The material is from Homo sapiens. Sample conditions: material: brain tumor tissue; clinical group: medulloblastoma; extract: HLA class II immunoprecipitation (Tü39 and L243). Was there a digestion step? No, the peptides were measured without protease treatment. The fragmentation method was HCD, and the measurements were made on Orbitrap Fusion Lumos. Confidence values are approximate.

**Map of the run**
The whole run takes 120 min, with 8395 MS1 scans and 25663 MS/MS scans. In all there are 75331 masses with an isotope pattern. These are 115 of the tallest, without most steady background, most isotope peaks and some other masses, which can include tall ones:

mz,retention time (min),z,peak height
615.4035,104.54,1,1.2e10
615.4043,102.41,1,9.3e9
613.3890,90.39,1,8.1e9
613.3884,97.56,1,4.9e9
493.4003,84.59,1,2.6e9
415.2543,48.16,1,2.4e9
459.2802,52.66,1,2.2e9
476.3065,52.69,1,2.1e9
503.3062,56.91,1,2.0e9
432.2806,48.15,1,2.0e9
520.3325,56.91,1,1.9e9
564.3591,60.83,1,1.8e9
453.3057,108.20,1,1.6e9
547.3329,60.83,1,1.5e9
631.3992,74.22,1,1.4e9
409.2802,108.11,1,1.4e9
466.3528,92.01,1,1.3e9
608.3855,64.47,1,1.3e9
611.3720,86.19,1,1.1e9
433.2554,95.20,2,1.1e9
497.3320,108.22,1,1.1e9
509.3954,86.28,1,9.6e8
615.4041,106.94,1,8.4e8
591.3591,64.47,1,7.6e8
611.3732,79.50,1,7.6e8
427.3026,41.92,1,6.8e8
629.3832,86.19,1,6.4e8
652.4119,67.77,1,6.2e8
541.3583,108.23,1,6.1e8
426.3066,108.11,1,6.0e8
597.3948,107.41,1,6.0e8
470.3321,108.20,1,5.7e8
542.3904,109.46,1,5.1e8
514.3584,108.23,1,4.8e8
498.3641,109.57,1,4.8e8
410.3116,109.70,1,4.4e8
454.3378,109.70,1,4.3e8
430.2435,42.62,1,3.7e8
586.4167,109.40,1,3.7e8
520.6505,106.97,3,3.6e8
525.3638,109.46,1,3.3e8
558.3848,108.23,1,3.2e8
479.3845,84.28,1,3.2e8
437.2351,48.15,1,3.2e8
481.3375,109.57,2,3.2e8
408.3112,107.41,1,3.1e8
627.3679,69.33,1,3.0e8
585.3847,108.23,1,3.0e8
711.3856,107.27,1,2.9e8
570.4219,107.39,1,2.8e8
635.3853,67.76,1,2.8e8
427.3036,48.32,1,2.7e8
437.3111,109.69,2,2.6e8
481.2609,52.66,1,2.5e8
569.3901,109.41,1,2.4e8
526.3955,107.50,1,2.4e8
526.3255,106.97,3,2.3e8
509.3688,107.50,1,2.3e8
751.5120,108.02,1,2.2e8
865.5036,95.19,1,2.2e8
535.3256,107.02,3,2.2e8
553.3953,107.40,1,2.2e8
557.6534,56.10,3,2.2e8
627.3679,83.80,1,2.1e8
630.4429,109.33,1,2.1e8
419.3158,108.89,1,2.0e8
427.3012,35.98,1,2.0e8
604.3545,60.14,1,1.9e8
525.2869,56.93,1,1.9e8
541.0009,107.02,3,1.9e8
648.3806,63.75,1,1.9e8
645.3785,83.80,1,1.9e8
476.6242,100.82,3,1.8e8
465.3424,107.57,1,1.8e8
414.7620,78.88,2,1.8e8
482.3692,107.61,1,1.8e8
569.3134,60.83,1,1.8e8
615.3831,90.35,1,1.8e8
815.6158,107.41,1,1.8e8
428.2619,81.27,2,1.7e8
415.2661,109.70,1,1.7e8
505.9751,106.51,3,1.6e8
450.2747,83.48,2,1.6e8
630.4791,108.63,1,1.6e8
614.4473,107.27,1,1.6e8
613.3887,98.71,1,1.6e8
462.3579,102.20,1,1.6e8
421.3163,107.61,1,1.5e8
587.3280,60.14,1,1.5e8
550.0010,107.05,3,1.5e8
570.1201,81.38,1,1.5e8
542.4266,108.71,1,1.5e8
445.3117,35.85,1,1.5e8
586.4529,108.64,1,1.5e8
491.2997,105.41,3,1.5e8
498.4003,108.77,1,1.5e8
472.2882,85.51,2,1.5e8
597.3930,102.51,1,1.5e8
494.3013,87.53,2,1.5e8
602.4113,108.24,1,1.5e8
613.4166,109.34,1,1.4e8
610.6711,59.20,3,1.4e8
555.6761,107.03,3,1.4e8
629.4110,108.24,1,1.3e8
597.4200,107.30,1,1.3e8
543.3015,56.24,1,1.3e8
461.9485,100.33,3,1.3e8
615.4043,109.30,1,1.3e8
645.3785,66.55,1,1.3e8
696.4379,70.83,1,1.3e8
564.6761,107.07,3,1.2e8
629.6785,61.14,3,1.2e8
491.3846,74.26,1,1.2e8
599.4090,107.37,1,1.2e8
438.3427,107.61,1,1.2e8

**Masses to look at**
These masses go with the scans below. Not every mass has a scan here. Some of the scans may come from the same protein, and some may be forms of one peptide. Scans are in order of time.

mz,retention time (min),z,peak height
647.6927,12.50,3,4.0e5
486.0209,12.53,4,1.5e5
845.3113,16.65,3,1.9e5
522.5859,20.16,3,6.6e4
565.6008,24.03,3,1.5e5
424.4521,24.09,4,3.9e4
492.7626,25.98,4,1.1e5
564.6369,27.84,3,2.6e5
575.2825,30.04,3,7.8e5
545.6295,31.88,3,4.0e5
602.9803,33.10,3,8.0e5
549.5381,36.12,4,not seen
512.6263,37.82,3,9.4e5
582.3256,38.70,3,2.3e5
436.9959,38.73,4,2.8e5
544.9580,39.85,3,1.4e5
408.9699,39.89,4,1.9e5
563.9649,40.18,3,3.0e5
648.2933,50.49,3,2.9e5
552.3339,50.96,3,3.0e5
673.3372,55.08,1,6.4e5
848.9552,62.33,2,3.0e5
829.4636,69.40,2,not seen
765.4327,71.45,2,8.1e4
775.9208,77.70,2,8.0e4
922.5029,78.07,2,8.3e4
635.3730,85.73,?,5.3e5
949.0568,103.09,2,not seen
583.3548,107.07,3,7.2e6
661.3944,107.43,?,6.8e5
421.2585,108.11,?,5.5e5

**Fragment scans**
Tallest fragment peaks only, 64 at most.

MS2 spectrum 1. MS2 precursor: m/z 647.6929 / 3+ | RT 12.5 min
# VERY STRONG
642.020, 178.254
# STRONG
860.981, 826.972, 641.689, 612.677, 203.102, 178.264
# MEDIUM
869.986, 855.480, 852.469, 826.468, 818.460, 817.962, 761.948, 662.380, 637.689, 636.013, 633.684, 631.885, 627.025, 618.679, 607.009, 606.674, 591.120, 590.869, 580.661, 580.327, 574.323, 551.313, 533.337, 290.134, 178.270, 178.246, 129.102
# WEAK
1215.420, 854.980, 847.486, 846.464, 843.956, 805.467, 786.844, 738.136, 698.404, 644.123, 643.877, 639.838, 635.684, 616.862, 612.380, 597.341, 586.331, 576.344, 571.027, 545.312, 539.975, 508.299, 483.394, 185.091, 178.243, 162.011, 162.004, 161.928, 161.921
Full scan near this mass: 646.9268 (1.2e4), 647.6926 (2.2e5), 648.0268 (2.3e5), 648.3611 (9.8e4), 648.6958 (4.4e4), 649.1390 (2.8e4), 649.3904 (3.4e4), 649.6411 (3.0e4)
Assignments: 185.091 is b2, 203.102 is y2, 290.134 is y3, 508.299 is b5-H2O, 533.337 is b9++, 586.331 is y15+++, 618.679 is y16+++, 641.689 is p-H2O+++, 642.020 is p-NH3+++, 662.380 is b11++, 761.948 is b13++, 817.962 is b14-NH3++, 818.460 is b14-NH3++ iso1, 826.468 is b14++, 826.972 is b14++ iso1, 860.981 is b15-H2O++, 869.986 is b15++
Top hit: SPKGRVRRKEEAKESPS (good, 90%)
Source protein: MAP7 domain-containing protein 1 (MAP7D1, Q3KQU3)

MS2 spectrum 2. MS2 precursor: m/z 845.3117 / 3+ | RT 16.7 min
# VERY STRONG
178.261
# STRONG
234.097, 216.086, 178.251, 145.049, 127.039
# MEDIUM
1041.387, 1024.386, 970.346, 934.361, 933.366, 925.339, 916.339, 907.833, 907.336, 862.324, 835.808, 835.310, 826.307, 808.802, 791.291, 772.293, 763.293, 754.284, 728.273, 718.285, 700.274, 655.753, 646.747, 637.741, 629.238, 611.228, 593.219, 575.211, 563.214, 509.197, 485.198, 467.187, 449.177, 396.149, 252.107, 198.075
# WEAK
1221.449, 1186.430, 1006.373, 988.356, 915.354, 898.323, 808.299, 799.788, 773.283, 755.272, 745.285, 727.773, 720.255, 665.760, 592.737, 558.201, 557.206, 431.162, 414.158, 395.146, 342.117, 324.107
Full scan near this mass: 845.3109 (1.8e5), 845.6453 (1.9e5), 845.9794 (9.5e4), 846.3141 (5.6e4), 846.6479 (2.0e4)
Assignments: none
Top hit: unknown

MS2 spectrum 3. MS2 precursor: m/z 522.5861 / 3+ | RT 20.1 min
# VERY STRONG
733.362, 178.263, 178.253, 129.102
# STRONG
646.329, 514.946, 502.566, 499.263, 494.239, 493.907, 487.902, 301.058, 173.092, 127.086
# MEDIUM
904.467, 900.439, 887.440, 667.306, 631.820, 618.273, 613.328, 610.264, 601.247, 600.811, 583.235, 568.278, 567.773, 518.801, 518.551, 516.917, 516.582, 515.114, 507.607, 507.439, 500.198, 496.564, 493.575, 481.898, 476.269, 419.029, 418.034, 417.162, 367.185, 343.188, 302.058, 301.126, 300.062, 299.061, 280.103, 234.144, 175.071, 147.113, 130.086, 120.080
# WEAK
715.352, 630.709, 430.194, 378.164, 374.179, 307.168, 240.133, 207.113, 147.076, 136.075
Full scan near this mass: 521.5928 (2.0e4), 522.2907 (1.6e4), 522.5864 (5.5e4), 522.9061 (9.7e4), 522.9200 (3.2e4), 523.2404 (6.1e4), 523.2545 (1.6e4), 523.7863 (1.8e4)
Assignments: 129.102 is y1-H2O, 130.086 is y1-NH3, 136.075 is imm Y, 147.076 is a2, 147.113 is y1, 175.071 is b2, 234.144 is y2, 307.168 is y5++, 476.269 is y4, 493.575 is y13+++, 516.582 is p-H2O+++, 516.917 is p-H2O+++ iso1, 567.773 is y10++, 568.278 is y10++ iso1, 610.264 is b11++, 613.328 is y5, 631.820 is y11++, 900.439 is y8
Top hit: SSEKAYSEAHEISK (good, 90%)
Source protein: 14-3-3 protein gamma (YWHAG, P61981)

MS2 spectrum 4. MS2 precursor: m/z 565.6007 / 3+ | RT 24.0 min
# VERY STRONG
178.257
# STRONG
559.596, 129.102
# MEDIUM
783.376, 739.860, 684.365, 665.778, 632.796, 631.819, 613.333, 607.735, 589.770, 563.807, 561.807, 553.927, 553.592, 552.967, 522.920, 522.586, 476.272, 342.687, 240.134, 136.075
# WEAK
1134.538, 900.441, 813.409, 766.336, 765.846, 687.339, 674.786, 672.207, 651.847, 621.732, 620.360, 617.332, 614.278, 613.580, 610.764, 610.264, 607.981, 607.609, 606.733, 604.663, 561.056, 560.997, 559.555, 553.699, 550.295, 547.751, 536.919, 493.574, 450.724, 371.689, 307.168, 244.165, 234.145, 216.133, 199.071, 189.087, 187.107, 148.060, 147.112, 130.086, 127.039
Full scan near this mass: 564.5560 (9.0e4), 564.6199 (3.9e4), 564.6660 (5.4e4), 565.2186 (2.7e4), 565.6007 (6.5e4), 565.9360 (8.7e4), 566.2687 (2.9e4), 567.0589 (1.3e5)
Compared with scan 3, the neutral mass is about 129.04 Da heavier. Recurring here: scan 3's y1, y2, y4, y5, y5++, y8, y11++ and y13+++. Moved by the same mass, divided by the ion's charge: scan 3's b11++ to 674.786 (b12++ here).
Assignments: 129.102 is y1-H2O, 130.086 is y1-NH3, 136.075 is imm Y, 147.112 is y1, 189.087 is a2, 199.071 is b2-H2O, 216.133 is y2-H2O, 234.145 is y2, 307.168 is y5++, 342.687 is y6++, 450.724 is y8++, 476.272 is y4, 493.574 is y13+++, 522.586 is y14+++, 522.920 is y14+++ iso1, 559.596 is p-H2O+++, 610.264 is b11++, 610.764 is b11++ iso1, 613.333 is y5, 614.278 is b6-H2O, 631.819 is y11++, 665.778 is b12-H2O++, 674.786 is b12++, 684.365 is y6, 687.339 is y12-H2O++, 739.860 is y13++, 766.336 is b14-NH3++, 783.376 is y14++, 813.409 is y7, 900.441 is y8, 1134.538 is y10
Top hit: ESSEKAYSEAHEISK (firm, 99%)
Source protein: 14-3-3 protein gamma (YWHAG, P61981)

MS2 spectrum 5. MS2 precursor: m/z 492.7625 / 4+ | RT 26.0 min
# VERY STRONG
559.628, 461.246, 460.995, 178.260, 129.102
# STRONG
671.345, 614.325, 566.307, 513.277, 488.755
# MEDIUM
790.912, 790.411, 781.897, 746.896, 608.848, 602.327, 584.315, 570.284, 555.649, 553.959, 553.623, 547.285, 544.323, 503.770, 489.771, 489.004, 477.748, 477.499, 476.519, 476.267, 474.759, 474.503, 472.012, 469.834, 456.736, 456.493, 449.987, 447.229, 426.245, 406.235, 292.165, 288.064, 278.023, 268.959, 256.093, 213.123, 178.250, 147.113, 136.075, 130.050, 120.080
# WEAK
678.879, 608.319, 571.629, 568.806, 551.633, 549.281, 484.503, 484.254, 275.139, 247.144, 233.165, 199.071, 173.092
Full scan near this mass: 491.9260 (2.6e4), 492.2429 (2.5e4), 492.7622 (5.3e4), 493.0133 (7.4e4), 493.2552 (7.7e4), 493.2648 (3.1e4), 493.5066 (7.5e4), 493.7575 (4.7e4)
Assignments: 136.075 is imm Y, 213.123 is y2, 275.139 is b2-NH3, 292.165 is b2, 426.245 is y4, 513.277 is y5, 559.628 is y16+++, 566.307 is y6-H2O, 584.315 is y6, 602.327 is y17+++, 671.345 is y7, 746.896 is y14++, 781.897 is y15-NH3++, 790.411 is y15++, 790.912 is y15++ iso1
Top hit: YKPSYSRSKSISASGRPP (firm, 99%)
Source protein: Bridge-like lipid transfer protein family member 1 (BLTP1, Q2LD37)

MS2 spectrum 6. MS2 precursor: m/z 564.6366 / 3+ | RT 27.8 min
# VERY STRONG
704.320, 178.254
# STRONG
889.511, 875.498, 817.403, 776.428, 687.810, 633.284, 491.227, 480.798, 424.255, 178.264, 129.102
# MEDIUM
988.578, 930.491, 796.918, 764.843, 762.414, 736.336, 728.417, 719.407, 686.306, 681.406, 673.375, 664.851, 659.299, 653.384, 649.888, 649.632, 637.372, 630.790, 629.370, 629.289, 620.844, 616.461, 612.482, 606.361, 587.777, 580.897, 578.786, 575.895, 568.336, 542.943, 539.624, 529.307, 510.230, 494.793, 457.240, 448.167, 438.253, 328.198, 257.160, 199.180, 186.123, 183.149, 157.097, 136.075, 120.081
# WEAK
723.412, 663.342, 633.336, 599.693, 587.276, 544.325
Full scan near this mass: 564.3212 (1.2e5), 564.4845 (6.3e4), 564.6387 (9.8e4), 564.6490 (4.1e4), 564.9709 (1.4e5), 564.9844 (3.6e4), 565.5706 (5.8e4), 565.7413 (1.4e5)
Assignments: 129.102 is a2, 136.075 is imm Y, 157.097 is b2, 186.123 is a3, 257.160 is internal AGK, 328.198 is internal AGKA, 438.253 is b8++, 448.167 is y5, 494.793 is b9++, 633.284 is y7, 686.306 is y8-H2O, 704.320 is y8, 762.414 is b7, 796.918 is y16++, 817.403 is y9, 875.498 is b8, 930.491 is y10, 988.578 is b9
Top hit: VGGKKEYLIAGKAEGDG (good, 90%)
Source protein: Metalloproteinase inhibitor 2 (TIMP2, P16035)

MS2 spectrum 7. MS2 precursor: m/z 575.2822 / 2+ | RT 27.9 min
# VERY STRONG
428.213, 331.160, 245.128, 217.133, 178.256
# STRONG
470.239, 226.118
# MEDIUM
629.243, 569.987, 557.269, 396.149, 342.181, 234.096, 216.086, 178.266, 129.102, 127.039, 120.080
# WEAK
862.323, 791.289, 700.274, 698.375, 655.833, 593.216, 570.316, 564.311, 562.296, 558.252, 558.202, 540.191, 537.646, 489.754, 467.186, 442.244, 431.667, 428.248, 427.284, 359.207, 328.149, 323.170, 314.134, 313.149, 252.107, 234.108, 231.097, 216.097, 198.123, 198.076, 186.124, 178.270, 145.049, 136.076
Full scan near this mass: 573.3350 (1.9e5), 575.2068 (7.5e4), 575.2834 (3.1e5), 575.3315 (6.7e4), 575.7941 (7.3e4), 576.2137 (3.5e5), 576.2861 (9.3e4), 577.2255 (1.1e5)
Assignments: none
Top hit: unassigned

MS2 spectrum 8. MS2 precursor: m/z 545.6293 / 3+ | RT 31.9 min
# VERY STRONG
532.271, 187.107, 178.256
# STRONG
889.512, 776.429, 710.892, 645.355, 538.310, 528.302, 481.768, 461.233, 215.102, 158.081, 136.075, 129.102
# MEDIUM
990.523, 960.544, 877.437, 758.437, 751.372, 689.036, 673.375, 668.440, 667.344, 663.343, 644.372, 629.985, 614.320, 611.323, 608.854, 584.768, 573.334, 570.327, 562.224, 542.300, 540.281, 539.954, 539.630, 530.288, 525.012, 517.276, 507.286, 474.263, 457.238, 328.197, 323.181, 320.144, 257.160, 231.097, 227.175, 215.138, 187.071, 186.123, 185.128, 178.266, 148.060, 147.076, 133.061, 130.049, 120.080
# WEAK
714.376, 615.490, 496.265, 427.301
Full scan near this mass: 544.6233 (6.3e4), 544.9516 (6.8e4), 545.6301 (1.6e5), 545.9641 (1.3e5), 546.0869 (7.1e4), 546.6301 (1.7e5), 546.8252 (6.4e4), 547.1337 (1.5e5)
Assignments: 136.075 is imm Y, 185.128 is internal IA, 186.123 is internal GK, 187.071 is y2-H2O, 187.107 is a2, 215.102 is b2, 227.175 is internal LI, 257.160 is internal AGK, 323.181 is y7++, 328.197 is internal AGKA, 457.238 is b5, 461.233 is y5, 474.263 is y14+++, 507.286 is y15+++, 532.271 is y6, 539.630 is p-H2O+++, 539.954 is p-NH3+++, 645.355 is y7, 673.375 is y13-H2O++, 710.892 is y14++, 714.376 is b7, 758.437 is y8, 877.437 is b8, 990.523 is b9
Top hit: DVGGKKEYLIAGKAEG (good, 90%)
Source protein: Metalloproteinase inhibitor 2 (TIMP2, P16035)

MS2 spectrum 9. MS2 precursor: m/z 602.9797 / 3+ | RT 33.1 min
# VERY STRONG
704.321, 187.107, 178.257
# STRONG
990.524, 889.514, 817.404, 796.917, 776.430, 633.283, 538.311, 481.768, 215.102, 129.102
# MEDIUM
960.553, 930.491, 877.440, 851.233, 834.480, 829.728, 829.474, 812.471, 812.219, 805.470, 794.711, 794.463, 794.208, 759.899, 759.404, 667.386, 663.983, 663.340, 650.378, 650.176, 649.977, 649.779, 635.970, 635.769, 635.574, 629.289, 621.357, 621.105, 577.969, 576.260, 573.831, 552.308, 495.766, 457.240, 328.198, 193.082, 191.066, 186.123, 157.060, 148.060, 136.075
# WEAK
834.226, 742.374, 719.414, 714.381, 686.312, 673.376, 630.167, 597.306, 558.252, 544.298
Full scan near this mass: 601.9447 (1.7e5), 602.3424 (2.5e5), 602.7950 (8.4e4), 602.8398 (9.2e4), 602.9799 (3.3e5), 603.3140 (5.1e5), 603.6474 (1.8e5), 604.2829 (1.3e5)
Relative to scan 6, this peptide measures about 115.03 Da heavier. Recurring here: scan 6's y7, y8, y9, y10 and y16++. Shifted by that mass, divided by the ion's charge: scan 6's b7 to 877.440 (b8 here), b8 to 990.524 (b9 here), b8++ to 495.766 (b9++ here), b9++ to 552.308 (b10++ here).
Assignments: 136.075 is imm Y, 186.123 is internal GK, 187.107 is a2, 191.066 is y2, 215.102 is b2, 328.198 is internal AGKA, 457.240 is b5, 495.766 is b9++, 552.308 is b10++, 558.252 is y6-H2O, 576.260 is y6, 597.306 is p-NH3+++, 633.283 is y7, 686.312 is y8-H2O, 704.321 is y8, 714.381 is b7, 759.404 is y15-H2O++, 759.899 is y15-NH3++, 796.917 is y16++, 817.404 is y9, 877.440 is b8, 930.491 is y10, 990.524 is b9
Top hit: DVGGKKEYLIAGKAEGDG (firm, 99%)
Source protein: Metalloproteinase inhibitor 2 (TIMP2, P16035)

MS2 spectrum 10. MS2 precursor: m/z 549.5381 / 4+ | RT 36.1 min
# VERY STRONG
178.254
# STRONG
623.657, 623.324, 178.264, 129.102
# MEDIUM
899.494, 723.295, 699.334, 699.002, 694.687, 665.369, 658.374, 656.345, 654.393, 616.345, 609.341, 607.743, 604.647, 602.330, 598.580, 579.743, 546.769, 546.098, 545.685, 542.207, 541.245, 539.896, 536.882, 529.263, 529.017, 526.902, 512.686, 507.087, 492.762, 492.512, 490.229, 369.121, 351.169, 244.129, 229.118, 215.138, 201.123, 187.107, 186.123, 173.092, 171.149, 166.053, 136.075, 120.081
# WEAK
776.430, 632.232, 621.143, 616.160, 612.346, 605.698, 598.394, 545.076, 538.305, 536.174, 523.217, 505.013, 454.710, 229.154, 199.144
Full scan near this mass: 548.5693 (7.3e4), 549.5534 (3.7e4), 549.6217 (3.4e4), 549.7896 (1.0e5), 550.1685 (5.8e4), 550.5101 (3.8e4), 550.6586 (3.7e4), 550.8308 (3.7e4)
Assignments: 136.075 is imm Y, 166.053 is y1, 201.123 is a2, 229.118 is b2, 351.169 is y3, 454.710 is y9++, 490.229 is y10++, 492.512 is y19++++, 492.762 is y19++++ iso1, 523.217 is y5, 546.769 is y11++, 623.324 is y18+++, 623.657 is y18+++ iso1, 656.345 is y19+++, 694.687 is y20+++, 723.295 is y7
Top hit: LDVGGKKEYLIAGKAEGDGKM[Oxidation] (good, 95%)
Source protein: Metalloproteinase inhibitor 2 (TIMP2, P16035)

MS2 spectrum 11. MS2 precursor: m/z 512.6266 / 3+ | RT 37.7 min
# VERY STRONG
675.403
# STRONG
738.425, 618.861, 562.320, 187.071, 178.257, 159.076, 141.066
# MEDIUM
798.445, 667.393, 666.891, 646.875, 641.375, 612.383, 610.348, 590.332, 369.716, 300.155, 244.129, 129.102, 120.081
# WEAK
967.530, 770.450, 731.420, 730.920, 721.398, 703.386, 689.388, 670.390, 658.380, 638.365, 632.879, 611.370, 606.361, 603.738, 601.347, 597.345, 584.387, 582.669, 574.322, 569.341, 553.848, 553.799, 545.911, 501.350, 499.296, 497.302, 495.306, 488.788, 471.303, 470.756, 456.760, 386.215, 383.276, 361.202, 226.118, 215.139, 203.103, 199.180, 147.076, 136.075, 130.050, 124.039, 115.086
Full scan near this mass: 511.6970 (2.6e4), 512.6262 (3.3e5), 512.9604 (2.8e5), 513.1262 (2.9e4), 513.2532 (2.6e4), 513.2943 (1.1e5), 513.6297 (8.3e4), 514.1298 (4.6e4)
Assignments: 130.050 is y1-NH3, 147.076 is y1, 159.076 is a2, 187.071 is b2, 226.118 is y2-H2O, 244.129 is y2, 300.155 is b3, 361.202 is y6-NH3++, 369.716 is y6++, 383.276 is internal LIR, 386.215 is internal RTQ, 495.306 is y4-H2O, 499.296 is internal IRTQ, 562.320 is y9++, 569.341 is b5, 590.332 is b10++, 610.348 is y10-NH3++, 618.861 is y10++, 638.365 is b11-NH3++, 641.375 is y5, 646.875 is b11++, 666.891 is y11-NH3++, 667.393 is y11-NH3++ iso1, 670.390 is b6, 675.403 is y11++, 721.398 is y6-NH3, 730.920 is y12-H2O++, 731.420 is y12-H2O++ iso1, 738.425 is y6, 770.450 is a7, 798.445 is b7, 967.530 is y8
Top hit: GELIRTQPQRLPQ (firm, 99%)
Source protein: MyoD family inhibitor domain-containing protein (MDFIC, Q9P1T7)

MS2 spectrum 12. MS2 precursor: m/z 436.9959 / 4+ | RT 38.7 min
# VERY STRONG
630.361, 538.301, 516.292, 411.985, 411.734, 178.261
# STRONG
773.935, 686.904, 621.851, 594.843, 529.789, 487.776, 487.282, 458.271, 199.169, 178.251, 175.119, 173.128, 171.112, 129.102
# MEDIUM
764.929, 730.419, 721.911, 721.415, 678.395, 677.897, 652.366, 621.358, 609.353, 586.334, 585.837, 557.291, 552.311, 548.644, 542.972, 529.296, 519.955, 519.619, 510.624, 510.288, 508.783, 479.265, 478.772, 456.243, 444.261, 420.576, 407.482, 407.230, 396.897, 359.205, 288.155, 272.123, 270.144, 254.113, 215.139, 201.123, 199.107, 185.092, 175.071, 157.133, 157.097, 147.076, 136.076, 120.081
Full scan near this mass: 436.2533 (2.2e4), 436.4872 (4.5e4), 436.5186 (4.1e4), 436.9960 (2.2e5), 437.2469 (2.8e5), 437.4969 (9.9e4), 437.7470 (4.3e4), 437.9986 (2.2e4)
Assignments: 147.076 is internal SS-CO, 157.097 is internal PS-CO, 171.112 is a2, 173.128 is internal SL-CO, 175.071 is internal SS, 175.119 is y1, 185.092 is internal PS, 199.107 is b2, 201.123 is internal SL, 215.139 is internal LT, 254.113 is internal PSS-H2O, 270.144 is internal SSL-H2O, 272.123 is internal PSS, 288.155 is internal SSL, 359.205 is y9+++, 396.897 is y10+++, 411.734 is y15++++, 411.985 is y15++++ iso1, 420.576 is y11+++, 444.261 is y7++, 456.243 is internal PSSLA, 458.271 is y12+++, 478.772 is y8-H2O++, 479.265 is y8-NH3++, 487.282 is y13+++, 487.776 is y8++, 516.292 is y14+++, 529.296 is y9-H2O++, 529.789 is y9-NH3++, 538.301 is y9++, 548.644 is y15+++, 557.291 is b6, 585.837 is y10-H2O++, 586.334 is y10-NH3++, 594.843 is y10++, 621.358 is y11-H2O++, 621.851 is y11-NH3++, 630.361 is y11++, 652.366 is b7-H2O, 677.897 is y12-H2O++, 678.395 is y12-NH3++, 686.904 is y12++, 721.415 is b14++, 721.911 is y13-NH3++, 730.419 is y13++, 764.929 is y14-H2O++, 773.935 is y14++
Top hit: TPSSLALTSASRIRER (firm, 99%)
Source protein: Centrosomal protein of 170 kDa (CEP170, Q5SW79)

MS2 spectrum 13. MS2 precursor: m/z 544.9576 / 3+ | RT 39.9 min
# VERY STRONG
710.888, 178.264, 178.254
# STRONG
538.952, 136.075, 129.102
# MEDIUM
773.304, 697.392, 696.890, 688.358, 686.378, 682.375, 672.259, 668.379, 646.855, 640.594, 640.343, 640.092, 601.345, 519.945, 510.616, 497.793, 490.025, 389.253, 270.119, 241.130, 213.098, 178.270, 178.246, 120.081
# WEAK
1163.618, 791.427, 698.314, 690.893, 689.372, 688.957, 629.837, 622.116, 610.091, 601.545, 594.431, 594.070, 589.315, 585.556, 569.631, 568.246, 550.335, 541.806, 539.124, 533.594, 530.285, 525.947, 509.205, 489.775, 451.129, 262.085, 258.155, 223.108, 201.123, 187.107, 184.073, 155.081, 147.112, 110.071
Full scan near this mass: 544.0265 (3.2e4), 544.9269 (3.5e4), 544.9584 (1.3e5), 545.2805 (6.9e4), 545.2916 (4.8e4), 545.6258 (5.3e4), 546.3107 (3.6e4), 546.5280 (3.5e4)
Assignments: 110.071 is imm H, 120.081 is imm F, 213.098 is y2, 241.130 is b2-NH3, 258.155 is b2, 270.119 is y3, 538.952 is p-H2O+++, 601.345 is b5, 646.855 is b11++, 682.375 is b12++, 688.358 is y13++, 710.888 is b13++
Top hit: TRPFVISRSTFAGHG (good, 90%)
Source protein: Lysosomal alpha-glucosidase (GAA, P10253)

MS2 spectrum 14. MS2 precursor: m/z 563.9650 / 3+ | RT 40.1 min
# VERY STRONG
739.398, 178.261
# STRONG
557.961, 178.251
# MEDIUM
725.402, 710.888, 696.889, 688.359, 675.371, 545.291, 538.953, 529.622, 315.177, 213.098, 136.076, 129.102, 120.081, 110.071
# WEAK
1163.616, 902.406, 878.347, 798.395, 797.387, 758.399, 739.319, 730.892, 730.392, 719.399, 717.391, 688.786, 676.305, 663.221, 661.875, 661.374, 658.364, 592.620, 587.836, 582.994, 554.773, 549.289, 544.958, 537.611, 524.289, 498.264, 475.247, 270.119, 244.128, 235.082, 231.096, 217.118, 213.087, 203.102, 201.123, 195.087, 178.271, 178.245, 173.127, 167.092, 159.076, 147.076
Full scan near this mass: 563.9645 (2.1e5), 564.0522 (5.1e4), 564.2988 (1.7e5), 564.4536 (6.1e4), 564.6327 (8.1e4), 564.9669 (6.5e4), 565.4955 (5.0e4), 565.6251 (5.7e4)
Against scan 13, the neutral mass is about 57.02 Da heavier. Shared peaks include scan 13's y2, y3 and y13++. Shifted by that mass, divided by the ion's charge: scan 13's b2 to 315.177 (b3 here), b5 to 658.364 (b6 here), b11++ to 675.371 (b12++ here), b12++ to 710.888 (b13++ here), b13++ to 739.398 (b14++ here).
Assignments: 110.071 is imm H, 120.081 is imm F, 159.076 is b2, 173.127 is internal IS-CO, 195.087 is y2-H2O, 201.123 is internal IS, 213.098 is y2, 270.119 is y3, 315.177 is b3, 544.958 is y15+++, 545.291 is y15+++ iso1, 557.961 is p-H2O+++, 658.364 is b6, 675.371 is b12++, 676.305 is y7, 688.359 is y13++, 710.888 is b13++, 730.392 is b14-H2O++, 739.398 is b14++, 902.406 is y9-NH3
Top hit: GTRPFVISRSTFAGHG (good, 90%)
Source protein: Lysosomal alpha-glucosidase (GAA, P10253)

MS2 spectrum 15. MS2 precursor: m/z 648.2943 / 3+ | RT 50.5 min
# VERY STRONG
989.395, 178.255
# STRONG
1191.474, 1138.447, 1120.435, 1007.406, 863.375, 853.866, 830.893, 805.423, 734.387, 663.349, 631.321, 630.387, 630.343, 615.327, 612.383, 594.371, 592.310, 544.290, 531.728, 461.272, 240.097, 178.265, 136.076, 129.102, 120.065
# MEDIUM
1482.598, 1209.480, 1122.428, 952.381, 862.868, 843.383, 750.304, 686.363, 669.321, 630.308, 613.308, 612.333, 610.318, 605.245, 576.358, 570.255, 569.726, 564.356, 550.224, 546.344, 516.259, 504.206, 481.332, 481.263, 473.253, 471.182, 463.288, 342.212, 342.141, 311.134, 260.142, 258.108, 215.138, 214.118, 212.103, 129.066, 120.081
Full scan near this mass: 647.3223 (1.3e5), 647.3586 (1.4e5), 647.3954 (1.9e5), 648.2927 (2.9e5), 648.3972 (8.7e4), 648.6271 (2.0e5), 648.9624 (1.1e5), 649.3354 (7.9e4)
Assignments: 120.065 is y1, 136.076 is imm Y, 214.118 is internal NV, 240.097 is b2-H2O, 258.108 is b2, 260.142 is internal MK, 311.134 is b3-H2O, 342.212 is internal KNV, 461.272 is y4, 473.253 is internal MKNV, 504.206 is b8++, 550.224 is internal RYDD, 569.726 is b9++, 592.310 is y5, 605.245 is b10++, 663.349 is y6, 734.387 is y7, 805.423 is y8, 843.383 is y15++, 853.866 is b15-H2O++, 862.868 is b15++, 863.375 is b15++ iso1, 989.395 is b8-H2O, 1007.406 is b8, 1120.435 is b9-H2O, 1138.447 is b9, 1191.474 is b10-H2O, 1209.480 is b10, 1482.598 is b13
Top hit: EQAERYDDMAAAMKNVT (firm, 99%)
Source protein: 14-3-3 protein gamma (YWHAG, P61981)

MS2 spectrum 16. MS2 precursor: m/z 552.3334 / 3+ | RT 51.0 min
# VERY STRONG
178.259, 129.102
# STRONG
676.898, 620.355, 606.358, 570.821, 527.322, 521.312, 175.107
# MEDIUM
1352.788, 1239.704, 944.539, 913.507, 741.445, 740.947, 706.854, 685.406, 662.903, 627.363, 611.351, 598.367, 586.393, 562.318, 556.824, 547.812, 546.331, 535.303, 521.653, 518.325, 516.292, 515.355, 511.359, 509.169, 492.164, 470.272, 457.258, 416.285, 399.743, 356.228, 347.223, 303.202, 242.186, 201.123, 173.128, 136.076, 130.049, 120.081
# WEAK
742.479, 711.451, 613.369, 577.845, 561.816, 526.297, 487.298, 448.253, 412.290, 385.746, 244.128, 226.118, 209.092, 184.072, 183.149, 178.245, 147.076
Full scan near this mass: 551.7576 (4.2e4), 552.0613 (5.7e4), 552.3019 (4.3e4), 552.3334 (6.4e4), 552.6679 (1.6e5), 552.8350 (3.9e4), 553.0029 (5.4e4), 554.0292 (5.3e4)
Assignments: 175.107 is y2, 303.202 is y3, 347.223 is b6-H2O++, 356.228 is b6++, 399.743 is b7++, 412.290 is internal AVLK, 416.285 is y4, 448.253 is b8-H2O++, 457.258 is b8++, 470.272 is b4, 515.355 is y5, 526.297 is b10-H2O++, 535.303 is b10++, 546.331 is p-H2O+++, 561.816 is b11-H2O++, 562.318 is b11-H2O++ iso1, 570.821 is b11++, 586.393 is y6, 598.367 is b5, 611.351 is b12-H2O++, 620.355 is b12++, 676.898 is b13++, 711.451 is b6, 740.947 is b14++, 741.445 is b14++ iso1, 742.479 is y8, 913.507 is b8, 944.539 is y10, 1239.704 is b12, 1352.788 is b13
Top hit: ERLAKLSDGVAVLKVG (firm, 99%)
Source protein: 60 kDa heat shock protein, mitochondrial (HSPD1, P10809)

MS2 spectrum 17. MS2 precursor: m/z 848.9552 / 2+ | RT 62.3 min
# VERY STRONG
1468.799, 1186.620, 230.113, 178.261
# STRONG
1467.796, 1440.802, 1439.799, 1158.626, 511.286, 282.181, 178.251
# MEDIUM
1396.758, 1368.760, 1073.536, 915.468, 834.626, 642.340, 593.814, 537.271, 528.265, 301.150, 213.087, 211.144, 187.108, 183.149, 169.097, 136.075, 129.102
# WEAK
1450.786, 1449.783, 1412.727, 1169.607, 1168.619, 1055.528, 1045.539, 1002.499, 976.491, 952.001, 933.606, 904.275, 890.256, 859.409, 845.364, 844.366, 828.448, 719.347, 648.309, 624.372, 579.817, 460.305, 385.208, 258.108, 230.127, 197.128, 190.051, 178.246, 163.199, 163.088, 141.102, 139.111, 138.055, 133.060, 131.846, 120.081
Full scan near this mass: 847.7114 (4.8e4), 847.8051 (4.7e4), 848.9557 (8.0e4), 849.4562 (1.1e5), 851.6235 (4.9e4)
Assignments: 120.081 is imm F, 133.060 is y1, 141.102 is internal AP-CO, 169.097 is internal AP, 183.149 is internal LP-CO, 187.108 is internal VS, 197.128 is internal PV, 211.144 is internal LP, 213.087 is y2-NH3, 230.113 is y2, 258.108 is b2, 282.181 is internal ALP, 301.150 is y3, 511.286 is y5, 528.265 is b10-H2O++, 537.271 is b10++, 593.814 is b11++, 624.372 is y6, 642.340 is b12++, 648.309 is b5, 719.347 is b6, 915.468 is b8, 1002.499 is b9, 1045.539 is a10, 1055.528 is b10-H2O, 1073.536 is b10, 1158.626 is a11, 1168.619 is b11-H2O, 1186.620 is b11, 1368.760 is a13, 1396.758 is b13, 1439.799 is y14, 1440.802 is y14 iso1, 1449.783 is b14-H2O, 1467.796 is b14, 1468.799 is b14 iso1
Top hit: EQFSRAPVSALPLAPN (firm, 99%)
Source protein: Syntaxin-5 (STX5, Q13190)

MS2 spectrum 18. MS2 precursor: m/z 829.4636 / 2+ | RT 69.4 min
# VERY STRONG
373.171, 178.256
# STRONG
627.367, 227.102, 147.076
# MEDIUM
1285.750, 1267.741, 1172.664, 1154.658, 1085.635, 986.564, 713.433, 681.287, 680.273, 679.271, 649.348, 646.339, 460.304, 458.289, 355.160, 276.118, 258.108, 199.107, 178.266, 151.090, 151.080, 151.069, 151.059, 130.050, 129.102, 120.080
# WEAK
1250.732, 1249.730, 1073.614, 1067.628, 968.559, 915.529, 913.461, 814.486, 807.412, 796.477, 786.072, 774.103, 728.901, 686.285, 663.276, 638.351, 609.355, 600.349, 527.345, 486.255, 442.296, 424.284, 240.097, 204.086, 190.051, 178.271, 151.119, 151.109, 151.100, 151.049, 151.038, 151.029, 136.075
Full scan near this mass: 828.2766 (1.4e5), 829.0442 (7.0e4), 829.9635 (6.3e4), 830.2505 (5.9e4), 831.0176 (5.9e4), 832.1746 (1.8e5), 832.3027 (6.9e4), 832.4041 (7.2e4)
Assignments: 130.050 is y1-NH3, 147.076 is y1, 199.107 is internal PE-CO, 227.102 is internal PE, 258.108 is y2-H2O, 276.118 is y2, 355.160 is y3-H2O, 373.171 is y3, 486.255 is y4, 600.349 is b5, 713.433 is b6, 796.477 is b7-H2O, 814.486 is b7, 915.529 is b8, 968.559 is b9-H2O, 986.564 is b9, 1067.628 is b10-H2O, 1085.635 is b10, 1154.658 is b11-H2O, 1172.664 is b11, 1267.741 is b12-H2O, 1285.750 is b12
Top hit: LKTWALTTAVSIPEQ (firm, 99%)
Source protein: Immunoglobulin superfamily containing leucine-rich repeat protein (ISLR, O14498)

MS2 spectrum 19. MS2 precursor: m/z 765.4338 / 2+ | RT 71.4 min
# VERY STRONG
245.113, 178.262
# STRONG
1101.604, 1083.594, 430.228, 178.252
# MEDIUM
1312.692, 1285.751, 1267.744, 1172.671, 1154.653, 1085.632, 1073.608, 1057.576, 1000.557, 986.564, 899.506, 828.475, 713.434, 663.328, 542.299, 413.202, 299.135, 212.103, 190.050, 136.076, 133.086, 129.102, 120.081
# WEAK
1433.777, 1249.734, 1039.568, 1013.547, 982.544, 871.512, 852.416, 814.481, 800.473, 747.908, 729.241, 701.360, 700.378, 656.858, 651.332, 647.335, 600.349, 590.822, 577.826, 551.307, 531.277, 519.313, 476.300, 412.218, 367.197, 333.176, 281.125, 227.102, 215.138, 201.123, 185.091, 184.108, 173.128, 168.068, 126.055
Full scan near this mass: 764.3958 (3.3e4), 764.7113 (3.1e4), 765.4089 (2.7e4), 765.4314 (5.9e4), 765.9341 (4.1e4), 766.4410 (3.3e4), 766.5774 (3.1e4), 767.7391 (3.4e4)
Relative to scan 18, the neutral mass is about 128.06 Da lighter. The peaks in common include that scan's b5, b6, b7, b9, b10, b11 and b12. Shifted by that mass: scan 18's y3 to 245.113 (y2 here).
Assignments: 227.102 is y2-H2O, 245.113 is y2, 577.826 is b11-H2O++, 600.349 is b5, 700.378 is y13-NH3++, 713.434 is b6, 814.481 is b7, 986.564 is b9, 1085.632 is b10, 1154.653 is b11-H2O, 1172.671 is b11, 1267.744 is b12-H2O, 1285.751 is b12
Top hit: LKTWALTTAVSIPE (firm, 99%)
Source protein: Immunoglobulin superfamily containing leucine-rich repeat protein (ISLR, O14498)

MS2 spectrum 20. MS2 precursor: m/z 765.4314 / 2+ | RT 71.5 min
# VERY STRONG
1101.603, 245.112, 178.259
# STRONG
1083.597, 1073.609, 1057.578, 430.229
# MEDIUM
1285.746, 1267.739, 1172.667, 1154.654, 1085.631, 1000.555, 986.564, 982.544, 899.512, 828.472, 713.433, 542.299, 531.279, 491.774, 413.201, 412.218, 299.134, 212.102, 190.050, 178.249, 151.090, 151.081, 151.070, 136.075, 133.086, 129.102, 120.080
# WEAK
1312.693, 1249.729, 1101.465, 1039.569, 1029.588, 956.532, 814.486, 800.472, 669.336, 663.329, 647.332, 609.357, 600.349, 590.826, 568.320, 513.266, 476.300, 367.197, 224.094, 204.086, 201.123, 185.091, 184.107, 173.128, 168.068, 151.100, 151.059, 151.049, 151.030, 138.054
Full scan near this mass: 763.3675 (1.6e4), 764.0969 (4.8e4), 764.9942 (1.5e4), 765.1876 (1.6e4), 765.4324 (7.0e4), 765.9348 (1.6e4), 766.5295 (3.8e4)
Same precursor as scan 19 and at about the same time. The peaks in common include scan 19's b5, b6, b7, b9, b10, b11, b12 and y2.
Assignments: 245.112 is y2, 600.349 is b5, 713.433 is b6, 814.486 is b7, 986.564 is b9, 1085.631 is b10, 1154.654 is b11-H2O, 1172.667 is b11, 1267.739 is b12-H2O, 1285.746 is b12
Top hit: LKTWALTTAVSIPE (firm, 99%)
Source protein: Immunoglobulin superfamily containing leucine-rich repeat protein (ISLR, O14498)

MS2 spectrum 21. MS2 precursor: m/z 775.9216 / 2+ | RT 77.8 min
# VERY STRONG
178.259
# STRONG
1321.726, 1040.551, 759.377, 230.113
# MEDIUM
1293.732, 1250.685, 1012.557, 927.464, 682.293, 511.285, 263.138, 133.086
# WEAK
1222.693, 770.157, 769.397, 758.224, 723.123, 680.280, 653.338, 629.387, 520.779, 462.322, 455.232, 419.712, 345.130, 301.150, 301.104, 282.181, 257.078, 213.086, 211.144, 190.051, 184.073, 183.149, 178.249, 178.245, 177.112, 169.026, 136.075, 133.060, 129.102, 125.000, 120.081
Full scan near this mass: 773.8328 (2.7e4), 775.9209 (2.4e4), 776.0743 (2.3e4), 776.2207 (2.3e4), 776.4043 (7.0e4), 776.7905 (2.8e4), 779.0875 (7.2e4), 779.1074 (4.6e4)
Relative to scan 17, the neutral mass is about 146.07 Da lighter. The peaks in common include that scan's y1, y2, y3 and y5. Shifted by that mass, divided by the ion's charge: that scan's b8 to 769.397 (b7 here), b10 to 927.464 (b9 here), b11 to 1040.551 (b10 here), b11++ to 520.779 (b10++ here), b13 to 1250.685 (b12 here).
Assignments: 120.081 is imm F, 133.060 is y1, 213.086 is y2-NH3, 230.113 is y2, 282.181 is internal ALP, 301.150 is y3, 419.712 is b8-H2O++, 455.232 is b9-H2O++, 511.285 is y5, 520.779 is b10++, 769.397 is b7, 927.464 is b9, 1012.557 is a10, 1040.551 is b10, 1222.693 is a12, 1250.685 is b12, 1293.732 is a13, 1321.726 is b13
Top hit: [Gln->pyro-Glu]-QFSRAPVSALPLAPN (good, 90%)
Source protein: Syntaxin-5 (STX5, Q13190)

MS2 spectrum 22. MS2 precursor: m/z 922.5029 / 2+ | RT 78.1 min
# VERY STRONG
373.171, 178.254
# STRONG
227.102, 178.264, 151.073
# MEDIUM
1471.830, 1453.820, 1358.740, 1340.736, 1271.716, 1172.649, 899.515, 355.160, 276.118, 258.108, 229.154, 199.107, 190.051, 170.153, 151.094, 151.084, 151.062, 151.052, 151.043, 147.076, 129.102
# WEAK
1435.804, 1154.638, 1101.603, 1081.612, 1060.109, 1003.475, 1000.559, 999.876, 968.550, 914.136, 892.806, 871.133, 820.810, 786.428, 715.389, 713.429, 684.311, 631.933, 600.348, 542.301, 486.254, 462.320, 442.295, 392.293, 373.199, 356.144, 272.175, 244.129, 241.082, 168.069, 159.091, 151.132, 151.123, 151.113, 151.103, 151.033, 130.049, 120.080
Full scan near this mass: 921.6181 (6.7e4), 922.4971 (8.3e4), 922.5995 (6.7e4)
Against scan 18, this peptide measures about 186.08 Da heavier. Recurring here: scan 18's y1, y2, y3 and y4. Moved by the same mass: scan 18's b5 to 786.428 (b6 here), b6 to 899.515 (b7 here), b7 to 1000.559 (b8 here), b8 to 1101.603 (b9 here), b9 to 1172.649 (b10 here).
Assignments: 130.049 is y1-NH3, 147.076 is y1, 159.091 is imm W, 199.107 is internal PE-CO, 227.102 is internal PE, 258.108 is y2-H2O, 272.175 is a2, 276.118 is y2, 355.160 is y3-H2O, 356.144 is y3-NH3, 373.171 is y3, 486.254 is y4, 542.301 is b9-H2O++, 715.389 is b5, 786.428 is b6, 899.515 is b7, 1000.559 is b8, 1101.603 is b9, 1154.638 is b10-H2O, 1172.649 is b10, 1271.716 is b11, 1340.736 is b12-H2O, 1358.740 is b12, 1453.820 is b13-H2O, 1471.830 is b13
Top hit: WLKTWALTTAVSIPEQ (firm, 99%)
Source protein: Immunoglobulin superfamily containing leucine-rich repeat protein (ISLR, O14498)

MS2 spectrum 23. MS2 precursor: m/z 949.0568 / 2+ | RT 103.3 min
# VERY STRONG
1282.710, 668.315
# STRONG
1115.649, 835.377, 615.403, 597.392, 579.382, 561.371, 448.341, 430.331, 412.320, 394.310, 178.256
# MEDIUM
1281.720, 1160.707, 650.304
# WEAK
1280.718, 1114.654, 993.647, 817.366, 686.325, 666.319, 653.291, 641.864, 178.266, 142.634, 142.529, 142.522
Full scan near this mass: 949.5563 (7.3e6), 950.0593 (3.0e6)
Assignments: none
Top hit: no confident match

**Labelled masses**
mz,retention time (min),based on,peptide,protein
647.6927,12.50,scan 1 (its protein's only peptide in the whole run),SPKGRVRRKEEAKESPS,MAP7D1 (rests on one peptide)
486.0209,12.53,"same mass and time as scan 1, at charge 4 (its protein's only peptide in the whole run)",SPKGRVRRKEEAKESPS,MAP7D1 (rests on one peptide)
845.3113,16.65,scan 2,unlabelled,-
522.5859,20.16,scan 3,SSEKAYSEAHEISK,YWHAG
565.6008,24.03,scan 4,ESSEKAYSEAHEISK,YWHAG
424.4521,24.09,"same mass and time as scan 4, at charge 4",ESSEKAYSEAHEISK,YWHAG
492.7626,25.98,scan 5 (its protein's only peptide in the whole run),YKPSYSRSKSISASGRPP,BLTP1 (rests on one peptide)
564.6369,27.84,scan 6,VGGKKEYLIAGKAEGDG,TIMP2
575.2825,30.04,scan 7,unlabelled,-
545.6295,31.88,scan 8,DVGGKKEYLIAGKAEG,TIMP2
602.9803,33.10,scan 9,DVGGKKEYLIAGKAEGDG,TIMP2
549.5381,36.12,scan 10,LDVGGKKEYLIAGKAEGDGKM[Oxidation],TIMP2
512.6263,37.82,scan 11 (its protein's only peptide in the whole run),GELIRTQPQRLPQ,MDFIC (rests on one peptide)
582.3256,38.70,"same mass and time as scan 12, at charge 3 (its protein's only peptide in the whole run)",TPSSLALTSASRIRER,CEP170 (rests on one peptide)
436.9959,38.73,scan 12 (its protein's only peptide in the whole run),TPSSLALTSASRIRER,CEP170 (rests on one peptide)
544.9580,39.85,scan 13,TRPFVISRSTFAGHG,GAA
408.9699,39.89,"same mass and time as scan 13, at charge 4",TRPFVISRSTFAGHG,GAA
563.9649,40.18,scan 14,GTRPFVISRSTFAGHG,GAA
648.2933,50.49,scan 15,EQAERYDDMAAAMKNVT,YWHAG
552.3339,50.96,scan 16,ERLAKLSDGVAVLKVG,HSPD1
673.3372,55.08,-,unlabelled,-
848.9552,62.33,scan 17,EQFSRAPVSALPLAPN,STX5
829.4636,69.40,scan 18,LKTWALTTAVSIPEQ,ISLR
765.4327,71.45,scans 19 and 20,LKTWALTTAVSIPE,ISLR
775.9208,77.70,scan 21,[Gln->pyro-Glu]-QFSRAPVSALPLAPN,STX5
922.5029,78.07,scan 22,WLKTWALTTAVSIPEQ,ISLR
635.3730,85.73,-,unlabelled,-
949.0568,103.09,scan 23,unlabelled,-
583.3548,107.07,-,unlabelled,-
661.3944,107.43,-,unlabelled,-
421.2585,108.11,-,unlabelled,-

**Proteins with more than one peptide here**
- Scans 3, 4 and 15: 3 peptides of 14-3-3 protein gamma (YWHAG, P61981). These scans cover residues 15-31 and 148-162 of its 247 residues.
- Scans 6, 8, 9 and 10: 4 peptides of Metalloproteinase inhibitor 2 (TIMP2, P16035). These scans cover residues 102-122 of its 220 residues.
- Scans 13 and 14: 2 peptides of Lysosomal alpha-glucosidase (GAA, P10253). These scans cover residues 592-607 of its 952 residues.
- Scans 17 and 21: 2 peptides of Syntaxin-5 (STX5, Q13190). These scans cover residues 209-224 of its 355 residues.
- Scans 18, 19, 20 and 22: 3 peptides of Immunoglobulin superfamily containing leucine-rich repeat protein (ISLR, O14498). These scans cover residues 190-205 of its 428 residues.